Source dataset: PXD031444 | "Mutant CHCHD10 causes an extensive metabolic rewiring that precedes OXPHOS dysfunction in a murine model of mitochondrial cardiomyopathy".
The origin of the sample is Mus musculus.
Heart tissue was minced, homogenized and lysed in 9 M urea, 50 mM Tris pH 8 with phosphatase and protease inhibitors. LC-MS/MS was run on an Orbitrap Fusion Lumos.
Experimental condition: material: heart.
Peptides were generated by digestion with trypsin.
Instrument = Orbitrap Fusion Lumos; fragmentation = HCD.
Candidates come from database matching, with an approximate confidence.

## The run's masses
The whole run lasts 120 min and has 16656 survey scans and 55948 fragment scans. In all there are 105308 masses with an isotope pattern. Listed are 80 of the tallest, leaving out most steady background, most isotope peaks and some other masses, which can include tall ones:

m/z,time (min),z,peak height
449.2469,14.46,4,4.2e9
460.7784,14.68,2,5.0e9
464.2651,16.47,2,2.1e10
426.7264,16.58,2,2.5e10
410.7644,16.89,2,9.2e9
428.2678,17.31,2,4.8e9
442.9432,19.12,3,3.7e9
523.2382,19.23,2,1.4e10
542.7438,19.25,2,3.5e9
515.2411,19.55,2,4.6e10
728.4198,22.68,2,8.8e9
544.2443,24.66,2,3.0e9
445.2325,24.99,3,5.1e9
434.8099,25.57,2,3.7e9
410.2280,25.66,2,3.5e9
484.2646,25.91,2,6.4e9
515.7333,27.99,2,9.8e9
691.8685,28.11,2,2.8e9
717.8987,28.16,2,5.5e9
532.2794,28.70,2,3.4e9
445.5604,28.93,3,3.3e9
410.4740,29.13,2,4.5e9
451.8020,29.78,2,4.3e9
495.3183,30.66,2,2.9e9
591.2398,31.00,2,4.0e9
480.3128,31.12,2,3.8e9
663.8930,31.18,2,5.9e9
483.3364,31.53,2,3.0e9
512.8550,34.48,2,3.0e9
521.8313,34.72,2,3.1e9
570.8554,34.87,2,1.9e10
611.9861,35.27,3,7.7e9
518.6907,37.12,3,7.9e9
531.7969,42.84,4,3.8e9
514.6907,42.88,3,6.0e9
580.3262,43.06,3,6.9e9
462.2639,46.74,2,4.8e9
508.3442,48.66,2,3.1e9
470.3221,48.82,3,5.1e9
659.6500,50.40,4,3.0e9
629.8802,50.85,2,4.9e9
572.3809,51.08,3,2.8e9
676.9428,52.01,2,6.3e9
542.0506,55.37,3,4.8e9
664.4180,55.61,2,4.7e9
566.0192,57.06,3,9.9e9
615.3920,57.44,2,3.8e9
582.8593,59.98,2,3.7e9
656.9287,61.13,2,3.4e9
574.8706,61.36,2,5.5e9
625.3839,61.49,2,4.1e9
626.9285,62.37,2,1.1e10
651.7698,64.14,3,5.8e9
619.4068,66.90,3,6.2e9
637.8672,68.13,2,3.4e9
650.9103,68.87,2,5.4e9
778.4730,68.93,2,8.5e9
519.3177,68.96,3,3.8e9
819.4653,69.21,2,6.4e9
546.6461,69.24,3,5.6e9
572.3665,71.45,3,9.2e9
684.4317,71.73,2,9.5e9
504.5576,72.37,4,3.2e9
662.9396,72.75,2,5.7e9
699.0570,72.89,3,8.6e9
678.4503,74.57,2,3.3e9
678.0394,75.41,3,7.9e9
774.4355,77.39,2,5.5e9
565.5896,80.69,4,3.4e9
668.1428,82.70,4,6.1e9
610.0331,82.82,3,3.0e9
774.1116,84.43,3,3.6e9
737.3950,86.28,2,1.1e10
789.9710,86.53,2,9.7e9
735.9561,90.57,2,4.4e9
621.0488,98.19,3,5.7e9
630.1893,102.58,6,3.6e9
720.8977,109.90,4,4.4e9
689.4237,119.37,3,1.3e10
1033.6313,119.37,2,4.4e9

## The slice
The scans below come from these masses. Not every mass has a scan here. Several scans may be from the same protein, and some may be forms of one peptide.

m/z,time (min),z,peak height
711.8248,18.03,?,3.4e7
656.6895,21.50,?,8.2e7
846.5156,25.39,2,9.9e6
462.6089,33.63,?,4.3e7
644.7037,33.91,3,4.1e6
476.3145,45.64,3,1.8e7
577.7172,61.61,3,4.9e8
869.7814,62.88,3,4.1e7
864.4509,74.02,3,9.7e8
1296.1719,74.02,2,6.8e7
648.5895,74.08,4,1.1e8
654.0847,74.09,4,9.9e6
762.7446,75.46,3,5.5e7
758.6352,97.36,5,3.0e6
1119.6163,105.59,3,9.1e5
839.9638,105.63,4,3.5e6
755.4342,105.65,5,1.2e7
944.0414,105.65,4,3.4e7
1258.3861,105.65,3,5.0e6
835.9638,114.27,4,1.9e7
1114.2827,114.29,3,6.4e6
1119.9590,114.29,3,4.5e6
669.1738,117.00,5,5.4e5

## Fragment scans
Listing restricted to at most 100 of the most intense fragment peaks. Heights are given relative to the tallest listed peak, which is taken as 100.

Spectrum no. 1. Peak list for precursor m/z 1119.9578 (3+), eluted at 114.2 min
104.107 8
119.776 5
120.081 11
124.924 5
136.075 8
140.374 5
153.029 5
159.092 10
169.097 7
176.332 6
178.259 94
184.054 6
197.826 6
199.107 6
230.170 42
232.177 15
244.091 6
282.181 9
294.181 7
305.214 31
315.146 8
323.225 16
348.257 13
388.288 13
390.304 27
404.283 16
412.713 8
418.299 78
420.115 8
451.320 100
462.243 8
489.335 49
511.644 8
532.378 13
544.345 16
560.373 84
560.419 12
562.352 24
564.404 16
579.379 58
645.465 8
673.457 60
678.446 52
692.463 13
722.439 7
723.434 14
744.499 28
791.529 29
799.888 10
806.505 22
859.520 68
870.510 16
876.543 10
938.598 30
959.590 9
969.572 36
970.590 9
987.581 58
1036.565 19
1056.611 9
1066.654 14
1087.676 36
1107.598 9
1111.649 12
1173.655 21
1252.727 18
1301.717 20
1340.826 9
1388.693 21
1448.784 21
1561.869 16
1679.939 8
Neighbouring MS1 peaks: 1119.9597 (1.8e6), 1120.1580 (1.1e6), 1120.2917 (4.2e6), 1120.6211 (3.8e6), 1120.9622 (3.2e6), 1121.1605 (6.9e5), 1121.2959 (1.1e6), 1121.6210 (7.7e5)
Candidate: (tmtpro)-VVGYFVSGC(cam)DPTIM(ox)GIGPVPAINGALK(tmtpro) isolated at M+1 [80%]; else (tmtpro)-VVGYFVSGC(cam)DP(ox)TIMGIGPVPAINGALK(tmtpro) isolated at M+1 [10%]
Too few site-determining ions to place the modification firmly.
Protein: 3-ketoacyl-CoA thiolase, mitochondrial (Acaa2, Q8BWT1)
Annotation (best match): imm F at 120.08; imm Y at 136.08; internal PAI at 282.18; internal PVP at 294.18; cleaved tag at 305.21; b1 at 404.28; y1 at 451.32; a3 at 532.38; y8++ at 544.35; b3 at 560.37; y2 at 564.40; y4 at 692.46; b4 at 723.43; y5 at 806.51; b5 at 870.51; b6 at 969.57; b7 at 1056.61; y8 at 1087.68; y11 at 1340.83; b10 at 1388.69

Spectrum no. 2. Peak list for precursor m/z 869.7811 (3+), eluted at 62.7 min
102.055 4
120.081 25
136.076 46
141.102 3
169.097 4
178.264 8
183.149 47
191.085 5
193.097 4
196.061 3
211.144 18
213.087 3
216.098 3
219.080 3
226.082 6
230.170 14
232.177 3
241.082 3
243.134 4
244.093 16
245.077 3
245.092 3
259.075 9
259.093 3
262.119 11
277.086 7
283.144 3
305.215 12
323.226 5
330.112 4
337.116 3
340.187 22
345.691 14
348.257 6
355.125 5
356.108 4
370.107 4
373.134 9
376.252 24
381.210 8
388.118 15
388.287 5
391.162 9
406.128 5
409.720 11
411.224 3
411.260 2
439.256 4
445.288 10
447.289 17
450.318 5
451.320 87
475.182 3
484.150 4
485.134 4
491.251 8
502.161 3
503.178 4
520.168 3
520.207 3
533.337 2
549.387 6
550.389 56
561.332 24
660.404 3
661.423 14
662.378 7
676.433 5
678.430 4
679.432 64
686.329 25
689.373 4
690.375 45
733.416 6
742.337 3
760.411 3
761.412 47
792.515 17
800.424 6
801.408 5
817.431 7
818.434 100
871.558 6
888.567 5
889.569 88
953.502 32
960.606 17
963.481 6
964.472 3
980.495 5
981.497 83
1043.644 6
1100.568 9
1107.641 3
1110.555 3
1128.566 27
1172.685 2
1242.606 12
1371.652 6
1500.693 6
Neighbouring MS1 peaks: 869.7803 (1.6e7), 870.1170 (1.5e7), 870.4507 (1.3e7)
Candidate: (tmtpro)-AANEAGYFNEEM(ox)APIEVK(tmtpro) [99%]
Protein: 3-ketoacyl-CoA thiolase, mitochondrial (Acaa2, Q8BWT1)
Annotation: imm E at 102.06; imm F at 120.08; imm Y at 136.08; internal AP-CO at 141.10; internal AP at 169.10; internal PI-CO at 183.15; internal M(ox)A-CO at 191.09; internal PI at 211.14; internal NE-CO at 216.10; internal M(ox)A at 219.08; internal NE-H2O at 226.08; internal EE-H2O at 241.08; internal IE at 243.13; internal NE at 244.09; internal EM(ox)-H2O at 259.08; internal EE at 259.09; internal FN at 262.12; internal EM(ox) at 277.09; cleaved tag at 305.22; internal PIE at 340.19; a1 at 348.26; internal NEE-H2O at 355.13; internal NEE at 373.13; b1 at 376.25; internal EEM(ox)-H2O at 388.12; internal FNE at 391.16; internal EEM(ox) at 406.13; internal APIE at 411.22; internal PIEV at 439.26; y5++ at 445.29; b2 at 447.29; y1 at 451.32; internal NEEM(ox) at 520.17; internal FNEE at 520.21; a3 at 533.34; y2 at 550.39; b3 at 561.33; y3-H2O at 661.42; a4 at 662.38; y3 at 679.43; b4 at 690.38; a5 at 733.42; b5 at 761.41; y4 at 792.52; b6-H2O at 800.42; b6-NH3 at 801.41; b6 at 818.43; y5-H2O at 871.56; y5 at 889.57; a7 at 953.50; y6 at 960.61; b7-H2O at 963.48; b7-NH3 at 964.47; b7 at 981.50; y7-CH4SO at 1043.64; a8 at 1100.57; y7 at 1107.64; b8-H2O at 1110.56; b8 at 1128.57; y8-CH4SO at 1172.69; b9 at 1242.61; b10 at 1371.65; b11 at 1500.69

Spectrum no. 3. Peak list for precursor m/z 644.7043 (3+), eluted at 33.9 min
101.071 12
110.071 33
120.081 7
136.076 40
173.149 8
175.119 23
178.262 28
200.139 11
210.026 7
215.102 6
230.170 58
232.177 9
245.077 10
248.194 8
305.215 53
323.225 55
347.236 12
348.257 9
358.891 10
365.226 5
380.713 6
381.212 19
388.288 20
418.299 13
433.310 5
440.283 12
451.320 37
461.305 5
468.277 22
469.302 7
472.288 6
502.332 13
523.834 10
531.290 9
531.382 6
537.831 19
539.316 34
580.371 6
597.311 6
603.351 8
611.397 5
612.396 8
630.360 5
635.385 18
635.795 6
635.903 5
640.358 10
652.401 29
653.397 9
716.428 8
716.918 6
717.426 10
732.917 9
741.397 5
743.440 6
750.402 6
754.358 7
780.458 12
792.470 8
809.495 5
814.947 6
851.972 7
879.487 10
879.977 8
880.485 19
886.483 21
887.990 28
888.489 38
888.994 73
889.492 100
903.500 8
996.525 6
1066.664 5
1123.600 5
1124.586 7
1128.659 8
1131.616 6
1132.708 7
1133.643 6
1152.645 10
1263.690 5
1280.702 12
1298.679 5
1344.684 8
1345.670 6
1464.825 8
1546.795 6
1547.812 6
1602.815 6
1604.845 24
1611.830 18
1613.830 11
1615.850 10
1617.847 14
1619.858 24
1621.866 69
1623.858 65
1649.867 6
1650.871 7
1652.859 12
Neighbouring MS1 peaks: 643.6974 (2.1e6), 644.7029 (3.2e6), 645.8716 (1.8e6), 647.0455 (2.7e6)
Candidate: (tmtpro)-YALQSQQRW(ox)K(tmtpro) [90%]
Protein: 3-ketoacyl-CoA thiolase, mitochondrial (Acaa2, Q8BWT1)
Annotation: imm Q at 101.07; imm Y at 136.08; cleaved tag at 305.22; y1-H2O at 433.31; a1 at 440.28; y1 at 451.32; b1 at 468.28; b2 at 539.32; y2-H2O at 635.39; b8++ at 640.36; b3 at 652.40; y2 at 653.40; y9++ at 732.92; b9++ at 741.40; b4 at 780.46; y3-NH3 at 792.47; y3 at 809.50; b7 at 1123.60; y6 at 1152.65; y7 at 1280.70; y9 at 1464.83

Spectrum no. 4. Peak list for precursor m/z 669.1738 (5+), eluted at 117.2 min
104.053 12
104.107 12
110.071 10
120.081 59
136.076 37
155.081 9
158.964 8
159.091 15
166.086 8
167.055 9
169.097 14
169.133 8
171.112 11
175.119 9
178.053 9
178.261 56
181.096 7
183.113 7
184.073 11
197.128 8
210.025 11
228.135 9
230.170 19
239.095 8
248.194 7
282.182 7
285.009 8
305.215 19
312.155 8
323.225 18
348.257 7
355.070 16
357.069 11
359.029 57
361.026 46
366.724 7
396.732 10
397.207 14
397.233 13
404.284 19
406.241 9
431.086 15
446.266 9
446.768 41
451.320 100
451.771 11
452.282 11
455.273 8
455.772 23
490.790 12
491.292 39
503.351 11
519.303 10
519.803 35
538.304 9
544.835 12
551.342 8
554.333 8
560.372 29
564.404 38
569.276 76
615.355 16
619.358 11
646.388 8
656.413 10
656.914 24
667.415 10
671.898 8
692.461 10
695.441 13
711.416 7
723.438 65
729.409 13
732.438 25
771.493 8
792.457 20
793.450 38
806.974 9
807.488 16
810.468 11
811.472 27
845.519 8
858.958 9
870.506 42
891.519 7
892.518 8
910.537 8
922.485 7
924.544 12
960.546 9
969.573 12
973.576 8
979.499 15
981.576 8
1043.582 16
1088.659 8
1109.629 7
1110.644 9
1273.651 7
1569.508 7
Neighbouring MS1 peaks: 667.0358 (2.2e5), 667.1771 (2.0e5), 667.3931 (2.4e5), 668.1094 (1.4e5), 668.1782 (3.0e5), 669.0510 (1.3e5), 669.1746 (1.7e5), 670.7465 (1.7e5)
Candidate: (tmtpro)-VVGYFVSGC(cam)DPTIMGIGPVPAIN(deam)GALK(tmtpro) [90%]
Protein: 3-ketoacyl-CoA thiolase, mitochondrial (Acaa2, Q8BWT1)
Annotation: imm M at 104.05; imm F at 120.08; imm Y at 136.08; internal GIG at 228.14; internal PAI at 282.18; cleaved tag at 305.22; internal PAIN(deam) at 397.21; b1 at 404.28; y1 at 451.32; y6-NH3++ at 452.28; b2 at 503.35; y8++ at 544.84; b3 at 560.37; y2 at 564.40; y4 at 692.46; a4 at 695.44; b4 at 723.44; y5 at 807.49; b5 at 870.51; b6 at 969.57; y8 at 1088.66; b9 at 1273.65

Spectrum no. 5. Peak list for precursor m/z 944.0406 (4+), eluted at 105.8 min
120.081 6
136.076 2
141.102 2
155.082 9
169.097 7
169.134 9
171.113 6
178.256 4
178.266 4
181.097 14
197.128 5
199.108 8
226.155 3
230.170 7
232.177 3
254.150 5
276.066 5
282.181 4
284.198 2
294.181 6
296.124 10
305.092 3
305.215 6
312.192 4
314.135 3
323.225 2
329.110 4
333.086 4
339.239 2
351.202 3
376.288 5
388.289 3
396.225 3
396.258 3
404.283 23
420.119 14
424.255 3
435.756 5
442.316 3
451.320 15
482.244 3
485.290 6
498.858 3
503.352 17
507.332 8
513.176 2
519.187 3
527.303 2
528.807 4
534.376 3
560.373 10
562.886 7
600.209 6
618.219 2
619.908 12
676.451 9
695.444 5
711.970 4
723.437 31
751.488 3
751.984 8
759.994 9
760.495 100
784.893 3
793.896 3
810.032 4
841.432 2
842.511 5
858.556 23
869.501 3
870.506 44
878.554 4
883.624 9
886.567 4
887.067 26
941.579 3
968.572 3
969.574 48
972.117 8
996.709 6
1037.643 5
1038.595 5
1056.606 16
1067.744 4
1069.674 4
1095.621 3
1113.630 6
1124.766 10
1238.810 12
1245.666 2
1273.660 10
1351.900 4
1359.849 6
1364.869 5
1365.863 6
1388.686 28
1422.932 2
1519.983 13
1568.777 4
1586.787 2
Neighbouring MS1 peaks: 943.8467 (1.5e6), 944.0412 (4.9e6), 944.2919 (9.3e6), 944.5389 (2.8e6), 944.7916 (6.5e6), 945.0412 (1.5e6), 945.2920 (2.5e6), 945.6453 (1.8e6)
Compared with scan 4, this peptide measures about 431.30 Da heavier. Recurring here: that scan's b1, b2, b3, b4, b5, b6, b9 and y1. Shifted by that mass, divided by the ion's charge: that scan's y5 to 1238.81 (y6 here), y8 to 1519.98 (y9 here), y8++ to 760.50 (y9++ here).
Candidate: (tmtpro)-VVGYFVSGC(cam)DPTIMGIGPVPAINGALK(tmtpro)K(tmtpro) [99%]
Protein: 3-ketoacyl-CoA thiolase, mitochondrial (Acaa2, Q8BWT1)
Annotation: imm F at 120.08; imm Y at 136.08; internal PA-CO at 141.10; internal GP at 155.08; internal PA at 169.10; internal PV-CO at 169.13; internal GI at 171.11; internal PT-H2O at 181.10; internal PV at 197.13; internal PT at 199.11; internal GPV at 254.15; internal C(cam)D at 276.07; internal PAI at 282.18; internal PVP at 294.18; internal DPT-H2O at 296.12; internal SGC(cam) at 305.09; cleaved tag at 305.22; internal PTI at 312.19; internal DPT at 314.14; internal GC(cam)D at 333.09; internal GPVP at 351.20; a1 at 376.29; internal PAIN at 396.23; b1 at 404.28; internal SGC(cam)D at 420.12; y2++ at 442.32; y1 at 451.32; y3++ at 498.86; b2 at 503.35; y9+++ at 507.33; y4++ at 534.38; b3 at 560.37; y5++ at 562.89; y6++ at 619.91; y7++ at 676.45; a4 at 695.44; y8++ at 711.97; b4 at 723.44; y9-NH3++ at 751.98; y9++ at 760.50; y10++ at 810.03; a5 at 842.51; y11++ at 858.56; b5 at 870.51; y12-NH3++ at 878.55; y2 at 883.62; y12++ at 887.07; a6 at 941.58; b6 at 969.57; y14++ at 972.12; y3 at 996.71; y15++ at 1037.64; b7-H2O at 1038.60; b7 at 1056.61; y4 at 1067.74; b8-H2O at 1095.62; b8 at 1113.63; y5 at 1124.77; y6 at 1238.81; a9 at 1245.67; b9 at 1273.66; y7 at 1351.90; b10 at 1388.69; y8 at 1422.93; y9 at 1519.98; b12-H2O at 1568.78; b12 at 1586.79

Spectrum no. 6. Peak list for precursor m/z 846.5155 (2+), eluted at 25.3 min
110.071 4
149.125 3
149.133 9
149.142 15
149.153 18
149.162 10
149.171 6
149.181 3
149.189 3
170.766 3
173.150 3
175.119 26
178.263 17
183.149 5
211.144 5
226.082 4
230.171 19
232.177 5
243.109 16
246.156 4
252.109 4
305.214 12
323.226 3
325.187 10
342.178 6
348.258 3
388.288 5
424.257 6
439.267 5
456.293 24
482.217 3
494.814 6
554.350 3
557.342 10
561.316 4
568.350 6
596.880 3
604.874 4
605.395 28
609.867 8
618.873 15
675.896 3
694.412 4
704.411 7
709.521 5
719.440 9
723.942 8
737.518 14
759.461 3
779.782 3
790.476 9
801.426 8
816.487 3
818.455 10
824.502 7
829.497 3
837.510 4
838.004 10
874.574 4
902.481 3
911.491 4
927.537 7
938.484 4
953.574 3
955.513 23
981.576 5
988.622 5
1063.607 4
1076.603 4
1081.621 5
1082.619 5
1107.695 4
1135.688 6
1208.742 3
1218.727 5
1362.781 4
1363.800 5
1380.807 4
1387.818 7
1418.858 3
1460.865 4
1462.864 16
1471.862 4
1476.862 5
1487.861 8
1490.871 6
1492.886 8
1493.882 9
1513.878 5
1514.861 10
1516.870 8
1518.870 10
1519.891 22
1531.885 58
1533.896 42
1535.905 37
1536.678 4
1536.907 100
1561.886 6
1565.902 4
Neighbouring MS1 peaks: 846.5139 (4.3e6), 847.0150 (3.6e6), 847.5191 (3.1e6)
Candidate: (tmtpro)-K(tmtpro)HNFTPLAR [99%]
Protein: 3-ketoacyl-CoA thiolase, mitochondrial (Acaa2, Q8BWT1)
Annotation: imm H at 110.07; y1 at 175.12; y2 at 246.16; cleaved tag at 305.21; y4-NH3 at 439.27; y4 at 456.29; y5 at 557.34; b4++ at 568.35; b5-H2O++ at 609.87; b5++ at 618.87; y6 at 704.41; a1 at 709.52; b7++ at 723.94; b1 at 737.52; b8++ at 759.46; y7-NH3 at 801.43; y7 at 818.46; prec-H2O++ at 837.51; prec-NH3++ at 838.00; b2 at 874.57; y8-NH3 at 938.48; y8 at 955.51; b3 at 988.62; a4 at 1107.70; b4 at 1135.69; b5-H2O at 1218.73

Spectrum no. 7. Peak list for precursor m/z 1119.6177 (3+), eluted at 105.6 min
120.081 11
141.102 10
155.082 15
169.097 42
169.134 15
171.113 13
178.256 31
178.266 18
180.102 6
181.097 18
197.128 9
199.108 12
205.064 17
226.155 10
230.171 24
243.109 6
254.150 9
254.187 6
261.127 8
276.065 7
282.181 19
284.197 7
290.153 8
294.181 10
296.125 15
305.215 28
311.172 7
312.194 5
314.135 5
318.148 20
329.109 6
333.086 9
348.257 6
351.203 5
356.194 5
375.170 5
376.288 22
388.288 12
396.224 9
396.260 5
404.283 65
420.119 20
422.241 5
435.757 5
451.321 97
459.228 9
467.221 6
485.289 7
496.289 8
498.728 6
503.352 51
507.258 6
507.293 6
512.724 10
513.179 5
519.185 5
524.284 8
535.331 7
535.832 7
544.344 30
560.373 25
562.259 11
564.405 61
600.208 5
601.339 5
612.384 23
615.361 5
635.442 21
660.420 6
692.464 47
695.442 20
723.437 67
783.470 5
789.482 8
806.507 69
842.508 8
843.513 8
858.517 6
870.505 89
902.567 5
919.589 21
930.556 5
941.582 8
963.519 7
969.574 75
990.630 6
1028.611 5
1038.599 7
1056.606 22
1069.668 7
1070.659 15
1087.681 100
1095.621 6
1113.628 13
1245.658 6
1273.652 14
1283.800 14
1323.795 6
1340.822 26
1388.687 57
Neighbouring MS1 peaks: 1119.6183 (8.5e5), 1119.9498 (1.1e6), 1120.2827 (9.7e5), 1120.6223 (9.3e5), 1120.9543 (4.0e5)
Against scan 4, the neutral mass is about 15.00 Da heavier. The peaks in common include scan 4's b3, b4, b5, b6, b9, y1, y2 and y4.
Candidate: (tmtpro)-VVGYFVSGC(cam)DPTIM(ox)GIGPVPAINGALK(tmtpro) [99%]
Protein: 3-ketoacyl-CoA thiolase, mitochondrial (Acaa2, Q8BWT1)
Annotation: imm F at 120.08; internal PA-CO at 141.10; internal GP at 155.08; internal PA at 169.10; internal PV-CO at 169.13; internal GI at 171.11; internal PT-H2O at 181.10; internal PV at 197.13; internal PT at 199.11; internal M(ox)G at 205.06; internal NGA at 243.11; internal GPV at 254.15; internal IM(ox) at 261.13; internal C(cam)D at 276.07; internal PAI at 282.18; internal PVP at 294.18; internal DPT-H2O at 296.13; cleaved tag at 305.22; internal PTI at 312.19; internal DPT at 314.14; internal IM(ox)G at 318.15; internal GC(cam)D at 333.09; internal GPVP at 351.20; internal AING at 356.19; internal M(ox)GIG at 375.17; a1 at 376.29; internal PAIN at 396.22; b1 at 404.28; internal SGC(cam)D at 420.12; y1 at 451.32; internal PTIM(ox) at 459.23; b2 at 503.35; internal PAINGA at 524.28; y8-NH3++ at 535.83; y8++ at 544.34; b3 at 560.37; y2 at 564.41; y3 at 635.44; y4 at 692.46; a4 at 695.44; b4 at 723.44; y5-NH3 at 789.48; y5 at 806.51; a5 at 842.51; a5 iso1 at 843.51; b5 at 870.51; y6-NH3 at 902.57; y6 at 919.59; a6 at 941.58; b6 at 969.57; y7 at 990.63; a7 at 1028.61; b7-H2O at 1038.60; b7 at 1056.61; y8-NH3 at 1070.66; y8 at 1087.68; b8-H2O at 1095.62; b8 at 1113.63; a9 at 1245.66; b9 at 1273.65; y10 at 1283.80; y11-NH3 at 1323.80; y11 at 1340.82; b10 at 1388.69

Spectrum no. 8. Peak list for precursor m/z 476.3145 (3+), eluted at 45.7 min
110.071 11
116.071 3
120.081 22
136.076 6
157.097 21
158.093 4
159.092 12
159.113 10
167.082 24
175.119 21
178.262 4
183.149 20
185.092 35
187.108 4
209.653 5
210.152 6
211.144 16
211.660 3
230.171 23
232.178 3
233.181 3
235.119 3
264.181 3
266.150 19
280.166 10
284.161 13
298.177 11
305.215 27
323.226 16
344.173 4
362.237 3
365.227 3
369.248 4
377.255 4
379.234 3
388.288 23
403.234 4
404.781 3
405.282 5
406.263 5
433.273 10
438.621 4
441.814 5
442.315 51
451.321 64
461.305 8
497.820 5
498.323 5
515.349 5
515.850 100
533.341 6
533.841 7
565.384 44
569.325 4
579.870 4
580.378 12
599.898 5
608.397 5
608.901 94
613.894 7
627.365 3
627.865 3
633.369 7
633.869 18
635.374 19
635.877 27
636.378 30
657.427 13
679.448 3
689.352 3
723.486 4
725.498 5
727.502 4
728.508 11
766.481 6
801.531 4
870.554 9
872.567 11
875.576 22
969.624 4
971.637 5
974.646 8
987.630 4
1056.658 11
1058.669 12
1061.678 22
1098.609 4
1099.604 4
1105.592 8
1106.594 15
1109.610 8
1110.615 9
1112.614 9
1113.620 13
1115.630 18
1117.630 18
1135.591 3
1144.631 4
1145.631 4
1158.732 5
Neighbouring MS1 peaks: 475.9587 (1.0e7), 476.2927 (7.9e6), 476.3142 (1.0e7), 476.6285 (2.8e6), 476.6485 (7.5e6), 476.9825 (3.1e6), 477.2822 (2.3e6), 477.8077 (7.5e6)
Candidate: LPSVFK(tmtpro)K(tmtpro) [99%]
Protein: 3-ketoacyl-CoA thiolase, mitochondrial (Acaa2, Q8BWT1)
Annotation: imm F at 120.08; a2 at 183.15; b2 at 211.14; internal PSV-H2O at 266.15; b3-H2O at 280.17; internal PSV at 284.16; b3 at 298.18; cleaved tag at 305.22; b4-H2O at 379.23; y6+++ at 438.62; y2++ at 442.32; y1 at 451.32; y3++ at 515.85; y4++ at 565.38; y5-H2O++ at 599.90; y5++ at 608.90; y6++ at 657.43; internal VFK(tmtpro) at 679.45; internal SVFK(tmtpro) at 766.48

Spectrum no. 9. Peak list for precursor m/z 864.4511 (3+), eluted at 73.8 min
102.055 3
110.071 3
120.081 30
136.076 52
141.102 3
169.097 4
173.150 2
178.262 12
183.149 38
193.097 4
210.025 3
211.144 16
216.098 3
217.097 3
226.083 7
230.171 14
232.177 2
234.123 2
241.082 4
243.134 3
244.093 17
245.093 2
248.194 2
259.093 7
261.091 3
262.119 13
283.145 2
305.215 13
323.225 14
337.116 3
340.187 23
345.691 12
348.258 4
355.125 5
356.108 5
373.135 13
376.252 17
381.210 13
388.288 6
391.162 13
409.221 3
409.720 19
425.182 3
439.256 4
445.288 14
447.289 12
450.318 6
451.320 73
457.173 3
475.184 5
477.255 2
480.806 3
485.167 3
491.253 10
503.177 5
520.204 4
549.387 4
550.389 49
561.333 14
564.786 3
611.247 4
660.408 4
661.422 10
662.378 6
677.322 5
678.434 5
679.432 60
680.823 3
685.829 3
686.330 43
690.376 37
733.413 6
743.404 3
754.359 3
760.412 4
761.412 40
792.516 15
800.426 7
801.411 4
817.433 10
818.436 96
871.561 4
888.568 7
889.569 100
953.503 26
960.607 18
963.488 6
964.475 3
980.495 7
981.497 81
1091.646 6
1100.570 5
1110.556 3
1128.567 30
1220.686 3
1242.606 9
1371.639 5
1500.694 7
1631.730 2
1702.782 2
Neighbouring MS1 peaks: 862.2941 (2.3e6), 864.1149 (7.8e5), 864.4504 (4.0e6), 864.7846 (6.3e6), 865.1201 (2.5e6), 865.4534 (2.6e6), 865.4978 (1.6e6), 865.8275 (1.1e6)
Compared with scan 2, this peptide measures about 15.99 Da lighter. The peaks in common include scan 2's b11, y1, y2, y3, y4, y5, y5++ and y6. Shifted by that mass: scan 2's y7 to 1091.65.
Candidate: (tmtpro)-AANEAGYFNEEMAPIEVK(tmtpro) [99%]
Protein: 3-ketoacyl-CoA thiolase, mitochondrial (Acaa2, Q8BWT1)
Annotation: imm E at 102.06; imm F at 120.08; imm Y at 136.08; internal AP-CO at 141.10; internal AP at 169.10; internal PI-CO at 183.15; internal PI at 211.14; internal NE-CO at 216.10; internal NE-H2O at 226.08; internal FN-CO at 234.12; internal EE-H2O at 241.08; internal IE at 243.13; internal NE at 244.09; internal EE at 259.09; internal EM at 261.09; internal FN at 262.12; cleaved tag at 305.22; internal PIE at 340.19; a1 at 348.26; internal NEE-H2O at 355.13; internal NEE at 373.14; b1 at 376.25; internal FNE at 391.16; internal YFN at 425.18; internal PIEV at 439.26; y5++ at 445.29; b2 at 447.29; y1 at 451.32; y6++ at 480.81; internal FNEE at 520.20; y2 at 550.39; b3 at 561.33; y3-H2O at 661.42; a4 at 662.38; y3 at 679.43; b4 at 690.38; a5 at 733.41; b5-H2O at 743.40; b5 at 761.41; y4 at 792.52; b6-H2O at 800.43; b6-NH3 at 801.41; b6 at 818.44; y5-H2O at 871.56; y5 at 889.57; a7 at 953.50; y6 at 960.61; b7-H2O at 963.49; b7-NH3 at 964.48; b7 at 981.50; y7 at 1091.65; a8 at 1100.57; b8-H2O at 1110.56; b8 at 1128.57; y8 at 1220.69; b9 at 1242.61; b11 at 1500.69; b12 at 1631.73; b13 at 1702.78

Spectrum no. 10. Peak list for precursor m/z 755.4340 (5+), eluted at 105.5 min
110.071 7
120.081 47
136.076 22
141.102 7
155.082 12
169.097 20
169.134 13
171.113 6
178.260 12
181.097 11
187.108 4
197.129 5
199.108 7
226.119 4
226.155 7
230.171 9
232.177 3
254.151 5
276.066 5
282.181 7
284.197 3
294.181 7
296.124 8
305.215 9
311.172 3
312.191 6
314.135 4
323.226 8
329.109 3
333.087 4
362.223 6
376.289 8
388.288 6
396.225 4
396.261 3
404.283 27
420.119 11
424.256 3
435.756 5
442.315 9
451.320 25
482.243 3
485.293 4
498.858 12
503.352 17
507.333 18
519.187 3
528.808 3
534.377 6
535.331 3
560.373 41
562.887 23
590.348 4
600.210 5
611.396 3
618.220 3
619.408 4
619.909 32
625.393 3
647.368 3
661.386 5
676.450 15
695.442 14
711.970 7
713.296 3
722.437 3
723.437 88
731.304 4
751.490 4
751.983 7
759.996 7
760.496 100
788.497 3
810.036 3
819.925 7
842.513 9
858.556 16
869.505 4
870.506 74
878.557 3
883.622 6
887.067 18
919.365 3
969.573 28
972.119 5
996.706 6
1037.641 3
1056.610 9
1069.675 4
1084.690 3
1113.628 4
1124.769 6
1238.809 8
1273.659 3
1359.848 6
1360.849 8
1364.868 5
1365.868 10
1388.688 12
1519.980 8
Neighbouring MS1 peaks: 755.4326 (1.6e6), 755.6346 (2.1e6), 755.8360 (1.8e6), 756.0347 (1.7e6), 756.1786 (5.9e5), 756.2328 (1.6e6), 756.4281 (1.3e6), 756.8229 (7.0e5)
Same neutral mass as scan 5, in a different charge state and at about the same time. The peaks in common include that scan's y9, y9++, y9+++, y10++, y11++, y12++, y14++ and y15++.
Candidate: (tmtpro)-VVGYFVSGC(cam)DPTIMGIGPVPAINGALK(tmtpro)K(tmtpro) [99%]
Protein: 3-ketoacyl-CoA thiolase, mitochondrial (Acaa2, Q8BWT1)
Annotation: imm F at 120.08; imm Y at 136.08; internal PA-CO at 141.10; internal GP at 155.08; internal PA at 169.10; internal PV-CO at 169.13; internal GI at 171.11; internal PT-H2O at 181.10; internal VS at 187.11; internal PV at 197.13; internal PT at 199.11; internal GPV at 254.15; internal C(cam)D at 276.07; internal PAI at 282.18; internal PVP at 294.18; internal DPT-H2O at 296.12; cleaved tag at 305.22; internal PTI at 312.19; internal DPT at 314.14; internal GC(cam)D at 333.09; a1 at 376.29; internal PAIN at 396.23; b1 at 404.28; internal SGC(cam)D at 420.12; y2++ at 442.32; y1 at 451.32; y3++ at 498.86; b2 at 503.35; y9+++ at 507.33; y4++ at 534.38; b3 at 560.37; y5++ at 562.89; y6-NH3++ at 611.40; y6++ at 619.91; y7++ at 676.45; a4 at 695.44; y8++ at 711.97; b4 at 723.44; y9-NH3++ at 751.98; y9++ at 760.50; y10++ at 810.04; a5 at 842.51; y11++ at 858.56; b5 at 870.51; y12-NH3++ at 878.56; y2 at 883.62; y12++ at 887.07; b6 at 969.57; y14++ at 972.12; y3 at 996.71; y15++ at 1037.64; b7 at 1056.61; b8 at 1113.63; y5 at 1124.77; y6 at 1238.81; b9 at 1273.66; b10 at 1388.69; y9 at 1519.98

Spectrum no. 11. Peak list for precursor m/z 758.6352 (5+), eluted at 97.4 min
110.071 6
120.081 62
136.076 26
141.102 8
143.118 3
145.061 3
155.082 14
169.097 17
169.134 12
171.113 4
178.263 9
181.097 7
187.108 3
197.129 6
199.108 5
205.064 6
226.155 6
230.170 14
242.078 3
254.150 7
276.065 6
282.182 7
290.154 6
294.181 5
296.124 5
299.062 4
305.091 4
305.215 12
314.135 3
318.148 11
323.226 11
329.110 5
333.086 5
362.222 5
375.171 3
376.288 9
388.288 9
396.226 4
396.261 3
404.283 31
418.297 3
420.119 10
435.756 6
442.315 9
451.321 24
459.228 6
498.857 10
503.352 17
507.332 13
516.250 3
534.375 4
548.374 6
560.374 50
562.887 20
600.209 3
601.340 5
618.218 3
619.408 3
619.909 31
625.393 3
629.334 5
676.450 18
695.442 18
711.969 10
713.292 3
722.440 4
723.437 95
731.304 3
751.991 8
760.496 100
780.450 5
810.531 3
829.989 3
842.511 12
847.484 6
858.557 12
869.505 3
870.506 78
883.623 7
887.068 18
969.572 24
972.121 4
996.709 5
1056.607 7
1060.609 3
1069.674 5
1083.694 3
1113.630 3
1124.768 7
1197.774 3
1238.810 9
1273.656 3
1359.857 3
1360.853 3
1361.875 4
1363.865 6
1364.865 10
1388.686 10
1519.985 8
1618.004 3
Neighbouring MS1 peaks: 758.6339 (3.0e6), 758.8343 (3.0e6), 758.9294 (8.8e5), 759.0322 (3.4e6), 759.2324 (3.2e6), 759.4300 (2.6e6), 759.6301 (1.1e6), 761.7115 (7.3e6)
Relative to scan 10, this peptide measures about 16.01 Da heavier. Recurring here: that scan's y7++, y8++, y9, y9++, y9+++, y11++, y12++ and y14++.
Candidate: (tmtpro)-VVGYFVSGC(cam)DPTIM(ox)GIGPVPAINGALK(tmtpro)K(tmtpro) [99%]
Protein: 3-ketoacyl-CoA thiolase, mitochondrial (Acaa2, Q8BWT1)
Annotation: imm F at 120.08; imm Y at 136.08; internal PA-CO at 141.10; internal GI-CO at 143.12; internal SG at 145.06; internal GP at 155.08; internal PA at 169.10; internal PV-CO at 169.13; internal GI at 171.11; internal PT-H2O at 181.10; internal VS at 187.11; internal PV at 197.13; internal PT at 199.11; internal M(ox)G at 205.06; internal GPV at 254.15; internal C(cam)D at 276.07; internal PAI at 282.18; internal PVP at 294.18; internal DPT-H2O at 296.12; internal SGC(cam) at 305.09; cleaved tag at 305.22; internal DPT at 314.14; internal IM(ox)G at 318.15; internal GC(cam)D at 333.09; internal M(ox)GIG at 375.17; a1 at 376.29; internal PAIN at 396.23; b1 at 404.28; internal SGC(cam)D at 420.12; y2++ at 442.32; y1 at 451.32; internal PTIM(ox) at 459.23; y3++ at 498.86; b2 at 503.35; y9+++ at 507.33; internal PTIM(ox)G at 516.25; y4++ at 534.38; b3 at 560.37; y5++ at 562.89; y6++ at 619.91; internal PTIM(ox)GI at 629.33; y7++ at 676.45; a4 at 695.44; y8++ at 711.97; b4 at 723.44; y9++ at 760.50; a5 at 842.51; y11++ at 858.56; b5 at 870.51; y2 at 883.62; y12++ at 887.07; b6 at 969.57; y14++ at 972.12; y3 at 996.71; b7 at 1056.61; b8 at 1113.63; y5 at 1124.77; y6 at 1238.81; b9 at 1273.66; b10 at 1388.69; y9 at 1519.99

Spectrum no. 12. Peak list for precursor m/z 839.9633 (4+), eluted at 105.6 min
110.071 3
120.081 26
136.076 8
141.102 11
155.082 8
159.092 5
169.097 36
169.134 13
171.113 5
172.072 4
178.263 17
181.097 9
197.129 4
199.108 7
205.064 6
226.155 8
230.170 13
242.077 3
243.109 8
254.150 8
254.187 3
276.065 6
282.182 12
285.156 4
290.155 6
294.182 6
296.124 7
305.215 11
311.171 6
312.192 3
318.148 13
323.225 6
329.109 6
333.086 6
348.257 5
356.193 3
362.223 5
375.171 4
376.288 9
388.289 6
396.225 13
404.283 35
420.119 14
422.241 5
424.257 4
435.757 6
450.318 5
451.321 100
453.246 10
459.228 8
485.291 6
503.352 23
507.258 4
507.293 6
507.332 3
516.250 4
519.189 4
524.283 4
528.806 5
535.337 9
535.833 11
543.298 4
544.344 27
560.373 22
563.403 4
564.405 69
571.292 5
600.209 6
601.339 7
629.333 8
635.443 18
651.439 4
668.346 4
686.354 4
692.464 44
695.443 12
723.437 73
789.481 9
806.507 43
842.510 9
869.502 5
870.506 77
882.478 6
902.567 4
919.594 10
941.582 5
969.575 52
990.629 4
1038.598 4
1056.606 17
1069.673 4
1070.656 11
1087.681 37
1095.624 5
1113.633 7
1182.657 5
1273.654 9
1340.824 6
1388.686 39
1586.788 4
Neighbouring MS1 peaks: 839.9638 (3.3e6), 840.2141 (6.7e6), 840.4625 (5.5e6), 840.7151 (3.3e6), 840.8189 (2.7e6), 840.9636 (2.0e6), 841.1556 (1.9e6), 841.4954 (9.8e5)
The same neutral mass as scan 7, in a different charge state and at about the same time. The peaks in common include that scan's y3, y4, y5, y6, y7, y8, y8++ and y11.
Candidate: (tmtpro)-VVGYFVSGC(cam)DPTIM(ox)GIGPVPAINGALK(tmtpro) [99%]
Protein: 3-ketoacyl-CoA thiolase, mitochondrial (Acaa2, Q8BWT1)
Annotation: imm F at 120.08; imm Y at 136.08; internal PA-CO at 141.10; internal GP at 155.08; internal PA at 169.10; internal PV-CO at 169.13; internal GI at 171.11; internal NG at 172.07; internal PT-H2O at 181.10; internal PV at 197.13; internal PT at 199.11; internal M(ox)G at 205.06; internal NGA at 243.11; internal GPV at 254.15; internal C(cam)D at 276.07; internal PAI at 282.18; internal ING at 285.16; internal PVP at 294.18; cleaved tag at 305.22; internal PTI at 312.19; internal IM(ox)G at 318.15; internal GC(cam)D at 333.09; internal AING at 356.19; internal M(ox)GIG at 375.17; a1 at 376.29; internal PAIN at 396.23; b1 at 404.28; internal SGC(cam)D at 420.12; y1 at 451.32; internal PAING at 453.25; internal PTIM(ox) at 459.23; b2 at 503.35; internal PTIM(ox)G at 516.25; internal PAINGA at 524.28; y8-NH3++ at 535.83; y8++ at 544.34; b3 at 560.37; y2 at 564.41; internal PTIM(ox)GI at 629.33; y3 at 635.44; y4 at 692.46; a4 at 695.44; b4 at 723.44; y5-NH3 at 789.48; y5 at 806.51; a5 at 842.51; b5 at 870.51; y6-NH3 at 902.57; y6 at 919.59; a6 at 941.58; b6 at 969.58; y7 at 990.63; b7-H2O at 1038.60; b7 at 1056.61; y8-NH3 at 1070.66; y8 at 1087.68; b8-H2O at 1095.62; b8 at 1113.63; b9 at 1273.65; y11 at 1340.82; b10 at 1388.69; b12 at 1586.79

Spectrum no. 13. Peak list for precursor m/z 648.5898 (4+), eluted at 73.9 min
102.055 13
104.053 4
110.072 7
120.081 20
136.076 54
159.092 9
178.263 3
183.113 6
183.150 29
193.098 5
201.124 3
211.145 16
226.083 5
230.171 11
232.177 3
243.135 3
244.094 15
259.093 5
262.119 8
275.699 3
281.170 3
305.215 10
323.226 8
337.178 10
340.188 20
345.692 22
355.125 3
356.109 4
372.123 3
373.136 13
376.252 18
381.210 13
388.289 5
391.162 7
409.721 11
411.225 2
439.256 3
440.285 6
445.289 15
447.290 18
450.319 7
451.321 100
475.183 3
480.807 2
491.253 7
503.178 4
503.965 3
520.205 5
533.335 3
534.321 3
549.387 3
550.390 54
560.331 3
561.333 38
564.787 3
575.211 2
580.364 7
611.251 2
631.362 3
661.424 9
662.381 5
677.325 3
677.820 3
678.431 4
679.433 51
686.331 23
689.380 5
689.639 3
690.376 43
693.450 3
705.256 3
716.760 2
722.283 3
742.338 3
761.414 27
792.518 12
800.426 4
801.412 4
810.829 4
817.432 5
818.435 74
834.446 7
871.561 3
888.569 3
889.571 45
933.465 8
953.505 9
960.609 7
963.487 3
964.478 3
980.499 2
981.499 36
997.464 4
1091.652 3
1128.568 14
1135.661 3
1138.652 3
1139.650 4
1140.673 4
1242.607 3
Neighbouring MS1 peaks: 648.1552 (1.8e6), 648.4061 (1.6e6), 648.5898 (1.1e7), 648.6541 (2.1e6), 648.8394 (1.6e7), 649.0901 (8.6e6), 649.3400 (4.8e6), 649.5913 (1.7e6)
Same neutral mass as scan 9, in a different charge state and at about the same time. Shared peaks include that scan's y2, y3, y4, y5, y5++, y6, y6++ and y7.
Candidate: (tmtpro)-AANEAGYFNEEMAPIEVK(tmtpro) [99%]
Protein: 3-ketoacyl-CoA thiolase, mitochondrial (Acaa2, Q8BWT1)
Annotation: imm E at 102.06; imm M at 104.05; imm F at 120.08; imm Y at 136.08; internal PI-CO at 183.15; internal PI at 211.15; internal NE-H2O at 226.08; internal IE at 243.14; internal NE at 244.09; internal EE at 259.09; internal FN at 262.12; y2++ at 275.70; cleaved tag at 305.22; internal PIE at 340.19; internal NEE-H2O at 355.13; internal NEE at 373.14; b1 at 376.25; internal FNE at 391.16; internal APIE at 411.23; internal PIEV at 439.26; y5++ at 445.29; b2 at 447.29; y1 at 451.32; y6++ at 480.81; internal FNEE at 520.21; a3 at 533.34; y2 at 550.39; b3 at 561.33; y3-H2O at 661.42; a4 at 662.38; y3 at 679.43; b4 at 690.38; b5 at 761.41; y4 at 792.52; b6-H2O at 800.43; b6-NH3 at 801.41; b6 at 818.44; y5-H2O at 871.56; y5 at 889.57; a7 at 953.51; y6 at 960.61; b7-H2O at 963.49; b7-NH3 at 964.48; b7 at 981.50; y7 at 1091.65; b8 at 1128.57; b9 at 1242.61

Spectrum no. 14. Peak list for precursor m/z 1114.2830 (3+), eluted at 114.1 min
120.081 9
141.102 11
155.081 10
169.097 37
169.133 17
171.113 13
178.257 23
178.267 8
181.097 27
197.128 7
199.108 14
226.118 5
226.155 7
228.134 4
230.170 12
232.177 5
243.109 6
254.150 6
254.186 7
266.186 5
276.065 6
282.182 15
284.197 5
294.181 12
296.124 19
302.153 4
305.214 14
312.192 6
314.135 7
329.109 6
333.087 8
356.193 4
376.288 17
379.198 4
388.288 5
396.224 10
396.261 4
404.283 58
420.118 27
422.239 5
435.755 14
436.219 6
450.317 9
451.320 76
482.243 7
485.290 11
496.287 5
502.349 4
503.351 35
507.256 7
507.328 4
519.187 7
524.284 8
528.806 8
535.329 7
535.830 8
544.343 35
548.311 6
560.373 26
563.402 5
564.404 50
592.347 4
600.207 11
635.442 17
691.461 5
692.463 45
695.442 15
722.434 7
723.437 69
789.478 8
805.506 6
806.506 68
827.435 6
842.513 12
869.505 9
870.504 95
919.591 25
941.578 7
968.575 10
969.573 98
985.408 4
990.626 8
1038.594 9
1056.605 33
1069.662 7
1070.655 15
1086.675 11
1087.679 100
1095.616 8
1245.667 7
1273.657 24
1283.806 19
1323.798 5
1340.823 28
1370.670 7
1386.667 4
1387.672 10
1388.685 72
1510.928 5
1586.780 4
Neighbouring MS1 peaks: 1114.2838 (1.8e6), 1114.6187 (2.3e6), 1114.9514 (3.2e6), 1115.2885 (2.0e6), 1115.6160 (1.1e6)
Relative to scan 4, this peptide measures about 1.01 Da lighter. Recurring here: that scan's b3, b4, b5, b6, b9, y1, y2 and y4. Shifted by that mass, divided by the ion's charge: that scan's y8++ to 544.34.
Candidate: (tmtpro)-VVGYFVSGC(cam)DPTIMGIGPVPAINGALK(tmtpro) [99%]
Protein: 3-ketoacyl-CoA thiolase, mitochondrial (Acaa2, Q8BWT1)
Annotation: imm F at 120.08; internal PA-CO at 141.10; internal GP at 155.08; internal PA at 169.10; internal PV-CO at 169.13; internal GI at 171.11; internal PT-H2O at 181.10; internal PV at 197.13; internal PT at 199.11; internal IN at 228.13; internal NGA at 243.11; internal GPV at 254.15; internal C(cam)D at 276.07; internal PAI at 282.18; internal PVP at 294.18; internal DPT-H2O at 296.12; internal IMG at 302.15; cleaved tag at 305.21; internal PTI at 312.19; internal DPT at 314.14; internal GC(cam)D at 333.09; internal AING at 356.19; a1 at 376.29; internal PAIN at 396.22; b1 at 404.28; internal SGC(cam)D at 420.12; y1 at 451.32; b2 at 503.35; internal PAINGA at 524.28; y8-NH3++ at 535.83; y8++ at 544.34; b3 at 560.37; y2 at 564.40; internal PVPAIN at 592.35; y3 at 635.44; y4 at 692.46; a4 at 695.44; b4 at 723.44; y5-NH3 at 789.48; y5 at 806.51; a5 at 842.51; b5 at 870.50; y6 at 919.59; a6 at 941.58; y17-NH3++ at 968.58; b6 at 969.57; y7 at 990.63; b7-H2O at 1038.59; b7 at 1056.61; y8-NH3 at 1070.66; y8 at 1087.68; b8-H2O at 1095.62; a9 at 1245.67; b9 at 1273.66; y10 at 1283.81; y11-NH3 at 1323.80; y11 at 1340.82; b10-H2O at 1370.67; b10 at 1388.69; y13 at 1510.93; b12 at 1586.78

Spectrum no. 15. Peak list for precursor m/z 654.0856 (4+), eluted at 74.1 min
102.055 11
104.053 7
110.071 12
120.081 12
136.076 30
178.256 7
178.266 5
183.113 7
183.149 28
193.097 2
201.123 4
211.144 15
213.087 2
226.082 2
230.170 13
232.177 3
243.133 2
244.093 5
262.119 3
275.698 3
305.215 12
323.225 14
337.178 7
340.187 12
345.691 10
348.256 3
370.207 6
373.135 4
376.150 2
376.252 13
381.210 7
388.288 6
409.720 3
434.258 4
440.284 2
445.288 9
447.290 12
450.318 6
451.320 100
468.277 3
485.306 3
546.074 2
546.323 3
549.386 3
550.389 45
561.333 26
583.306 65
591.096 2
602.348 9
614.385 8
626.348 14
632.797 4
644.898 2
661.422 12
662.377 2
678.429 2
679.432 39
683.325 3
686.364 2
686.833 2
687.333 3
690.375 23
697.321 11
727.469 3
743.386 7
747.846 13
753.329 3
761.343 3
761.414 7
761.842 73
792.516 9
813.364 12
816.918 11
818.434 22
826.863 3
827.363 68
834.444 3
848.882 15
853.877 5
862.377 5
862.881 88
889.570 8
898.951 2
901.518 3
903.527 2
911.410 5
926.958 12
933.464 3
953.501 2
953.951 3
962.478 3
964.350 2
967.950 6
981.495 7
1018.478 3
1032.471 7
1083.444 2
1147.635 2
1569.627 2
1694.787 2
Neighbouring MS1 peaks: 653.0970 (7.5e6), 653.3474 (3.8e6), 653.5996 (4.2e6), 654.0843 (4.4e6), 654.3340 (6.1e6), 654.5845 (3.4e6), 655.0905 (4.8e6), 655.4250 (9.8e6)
Relative to scan 9, the neutral mass is about 21.98 Da heavier. Shared peaks include scan 9's b6, b7, y1, y2, y3, y4, y5 and y5++.
Candidate: (tmtpro)-AANEAGYFNEEMAPIEVK(tmtpro), carrying a sodium ion in place of a proton (+21.982 Da) at an undetermined site [90%]
Protein: 3-ketoacyl-CoA thiolase, mitochondrial (Acaa2, Q8BWT1)
Annotation: imm E at 102.06; imm M at 104.05; imm F at 120.08; imm Y at 136.08; y2++ at 275.70; cleaved tag at 305.22; internal PIE at 340.19; a1 at 348.26; b1 at 376.25; y5++ at 445.29; b2 at 447.29; y1 at 451.32; y7++ at 546.32; y2 at 550.39; b3 at 561.33; y3-H2O at 661.42; a4 at 662.38; y3 at 679.43; y9++ at 686.36; b4 at 690.38; y10++ at 743.39; b5 at 761.41; y4 at 792.52; y11++ at 816.92; b6 at 818.43; y5 at 889.57; y13++ at 926.96; a7 at 953.50; y14++ at 962.48; b7 at 981.50; y15-NH3++ at 1018.48

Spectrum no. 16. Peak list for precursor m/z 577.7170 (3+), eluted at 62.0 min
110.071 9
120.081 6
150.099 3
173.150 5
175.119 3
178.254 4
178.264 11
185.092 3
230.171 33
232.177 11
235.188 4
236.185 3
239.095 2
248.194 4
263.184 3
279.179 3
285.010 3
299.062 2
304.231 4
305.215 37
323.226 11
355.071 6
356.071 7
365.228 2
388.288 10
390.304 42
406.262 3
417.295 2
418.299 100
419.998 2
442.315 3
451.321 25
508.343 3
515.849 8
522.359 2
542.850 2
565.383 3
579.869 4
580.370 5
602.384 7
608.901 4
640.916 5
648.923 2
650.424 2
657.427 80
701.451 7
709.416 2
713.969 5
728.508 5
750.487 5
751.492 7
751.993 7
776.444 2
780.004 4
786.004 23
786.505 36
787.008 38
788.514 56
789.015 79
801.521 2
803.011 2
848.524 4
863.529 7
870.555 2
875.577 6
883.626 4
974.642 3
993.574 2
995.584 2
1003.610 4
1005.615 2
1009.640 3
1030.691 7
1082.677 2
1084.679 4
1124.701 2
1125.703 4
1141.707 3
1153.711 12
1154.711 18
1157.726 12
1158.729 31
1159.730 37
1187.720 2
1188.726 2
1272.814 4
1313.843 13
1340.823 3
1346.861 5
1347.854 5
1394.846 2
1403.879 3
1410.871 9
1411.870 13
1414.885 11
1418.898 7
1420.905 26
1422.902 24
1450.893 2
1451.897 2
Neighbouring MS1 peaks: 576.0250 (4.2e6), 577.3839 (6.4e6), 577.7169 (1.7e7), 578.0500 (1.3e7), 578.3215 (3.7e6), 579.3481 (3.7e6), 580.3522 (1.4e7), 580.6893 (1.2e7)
Against scan 8, this peptide measures about 304.21 Da heavier. Shared peaks include scan 8's y1, y2++, y3++, y4++, y5++ and y6++. Shifted by that mass: scan 8's b3 to 602.38.
Candidate: (tmtpro)-LPSVFK(tmtpro)K(tmtpro) [99%]
Protein: 3-ketoacyl-CoA thiolase, mitochondrial (Acaa2, Q8BWT1)
Annotation: imm F at 120.08; cleaved tag at 305.22; a1 at 390.30; b1 at 418.30; y2++ at 442.32; y1 at 451.32; y3++ at 515.85; y4++ at 565.38; b3 at 602.38; y5++ at 608.90; b6++ at 640.92; y6++ at 657.43; b4 at 701.45; b5 at 848.52; internal PSVFK(tmtpro) at 863.53; y2 at 883.63; y3 at 1030.69; y6 at 1313.84

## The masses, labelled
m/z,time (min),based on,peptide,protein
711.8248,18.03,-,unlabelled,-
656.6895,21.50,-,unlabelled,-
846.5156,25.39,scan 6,(tmtpro)-K(tmtpro)HNFTPLAR,Acaa2
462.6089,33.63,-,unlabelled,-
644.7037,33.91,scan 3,(tmtpro)-YALQSQQRW(ox)K(tmtpro),Acaa2
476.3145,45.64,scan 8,LPSVFK(tmtpro)K(tmtpro),Acaa2
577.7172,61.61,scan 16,(tmtpro)-LPSVFK(tmtpro)K(tmtpro),Acaa2
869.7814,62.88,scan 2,(tmtpro)-AANEAGYFNEEM(ox)APIEVK(tmtpro),Acaa2
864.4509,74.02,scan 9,(tmtpro)-AANEAGYFNEEMAPIEVK(tmtpro),Acaa2
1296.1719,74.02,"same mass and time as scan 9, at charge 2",(tmtpro)-AANEAGYFNEEMAPIEVK(tmtpro),Acaa2
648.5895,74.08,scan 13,(tmtpro)-AANEAGYFNEEMAPIEVK(tmtpro),Acaa2
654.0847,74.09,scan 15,(tmtpro)-AANEAGYFNEEMAPIEVK(tmtpro) with a sodium ion in place of a proton (+21.982 Da) (unlocalised),Acaa2
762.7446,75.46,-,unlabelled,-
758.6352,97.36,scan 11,(tmtpro)-VVGYFVSGC(cam)DPTIM(ox)GIGPVPAINGALK(tmtpro)K(tmtpro),Acaa2
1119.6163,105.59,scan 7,(tmtpro)-VVGYFVSGC(cam)DPTIM(ox)GIGPVPAINGALK(tmtpro),Acaa2
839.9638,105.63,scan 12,(tmtpro)-VVGYFVSGC(cam)DPTIM(ox)GIGPVPAINGALK(tmtpro),Acaa2
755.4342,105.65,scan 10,(tmtpro)-VVGYFVSGC(cam)DPTIMGIGPVPAINGALK(tmtpro)K(tmtpro),Acaa2
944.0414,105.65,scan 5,(tmtpro)-VVGYFVSGC(cam)DPTIMGIGPVPAINGALK(tmtpro)K(tmtpro),Acaa2
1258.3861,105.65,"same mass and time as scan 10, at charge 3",(tmtpro)-VVGYFVSGC(cam)DPTIMGIGPVPAINGALK(tmtpro)K(tmtpro),Acaa2
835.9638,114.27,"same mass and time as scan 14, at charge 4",(tmtpro)-VVGYFVSGC(cam)DPTIMGIGPVPAINGALK(tmtpro),Acaa2
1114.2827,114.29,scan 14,(tmtpro)-VVGYFVSGC(cam)DPTIMGIGPVPAINGALK(tmtpro),Acaa2
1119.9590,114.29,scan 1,(tmtpro)-VVGYFVSGC(cam)DPTIM(ox)GIGPVPAINGALK(tmtpro) isolated at M+1 (site uncertain),Acaa2
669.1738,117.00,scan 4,(tmtpro)-VVGYFVSGC(cam)DPTIMGIGPVPAIN(deam)GALK(tmtpro),Acaa2

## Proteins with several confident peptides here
- Scans 1, 2, 3, 4, 5, 6, 7, 8, 9, 10, 11, 12, 13, 14, 15 and 16: 6 peptides of 3-ketoacyl-CoA thiolase, mitochondrial (Acaa2, Q8BWT1). These scans cover residues 182-209, 235-241 and 270-306 of its 397 residues.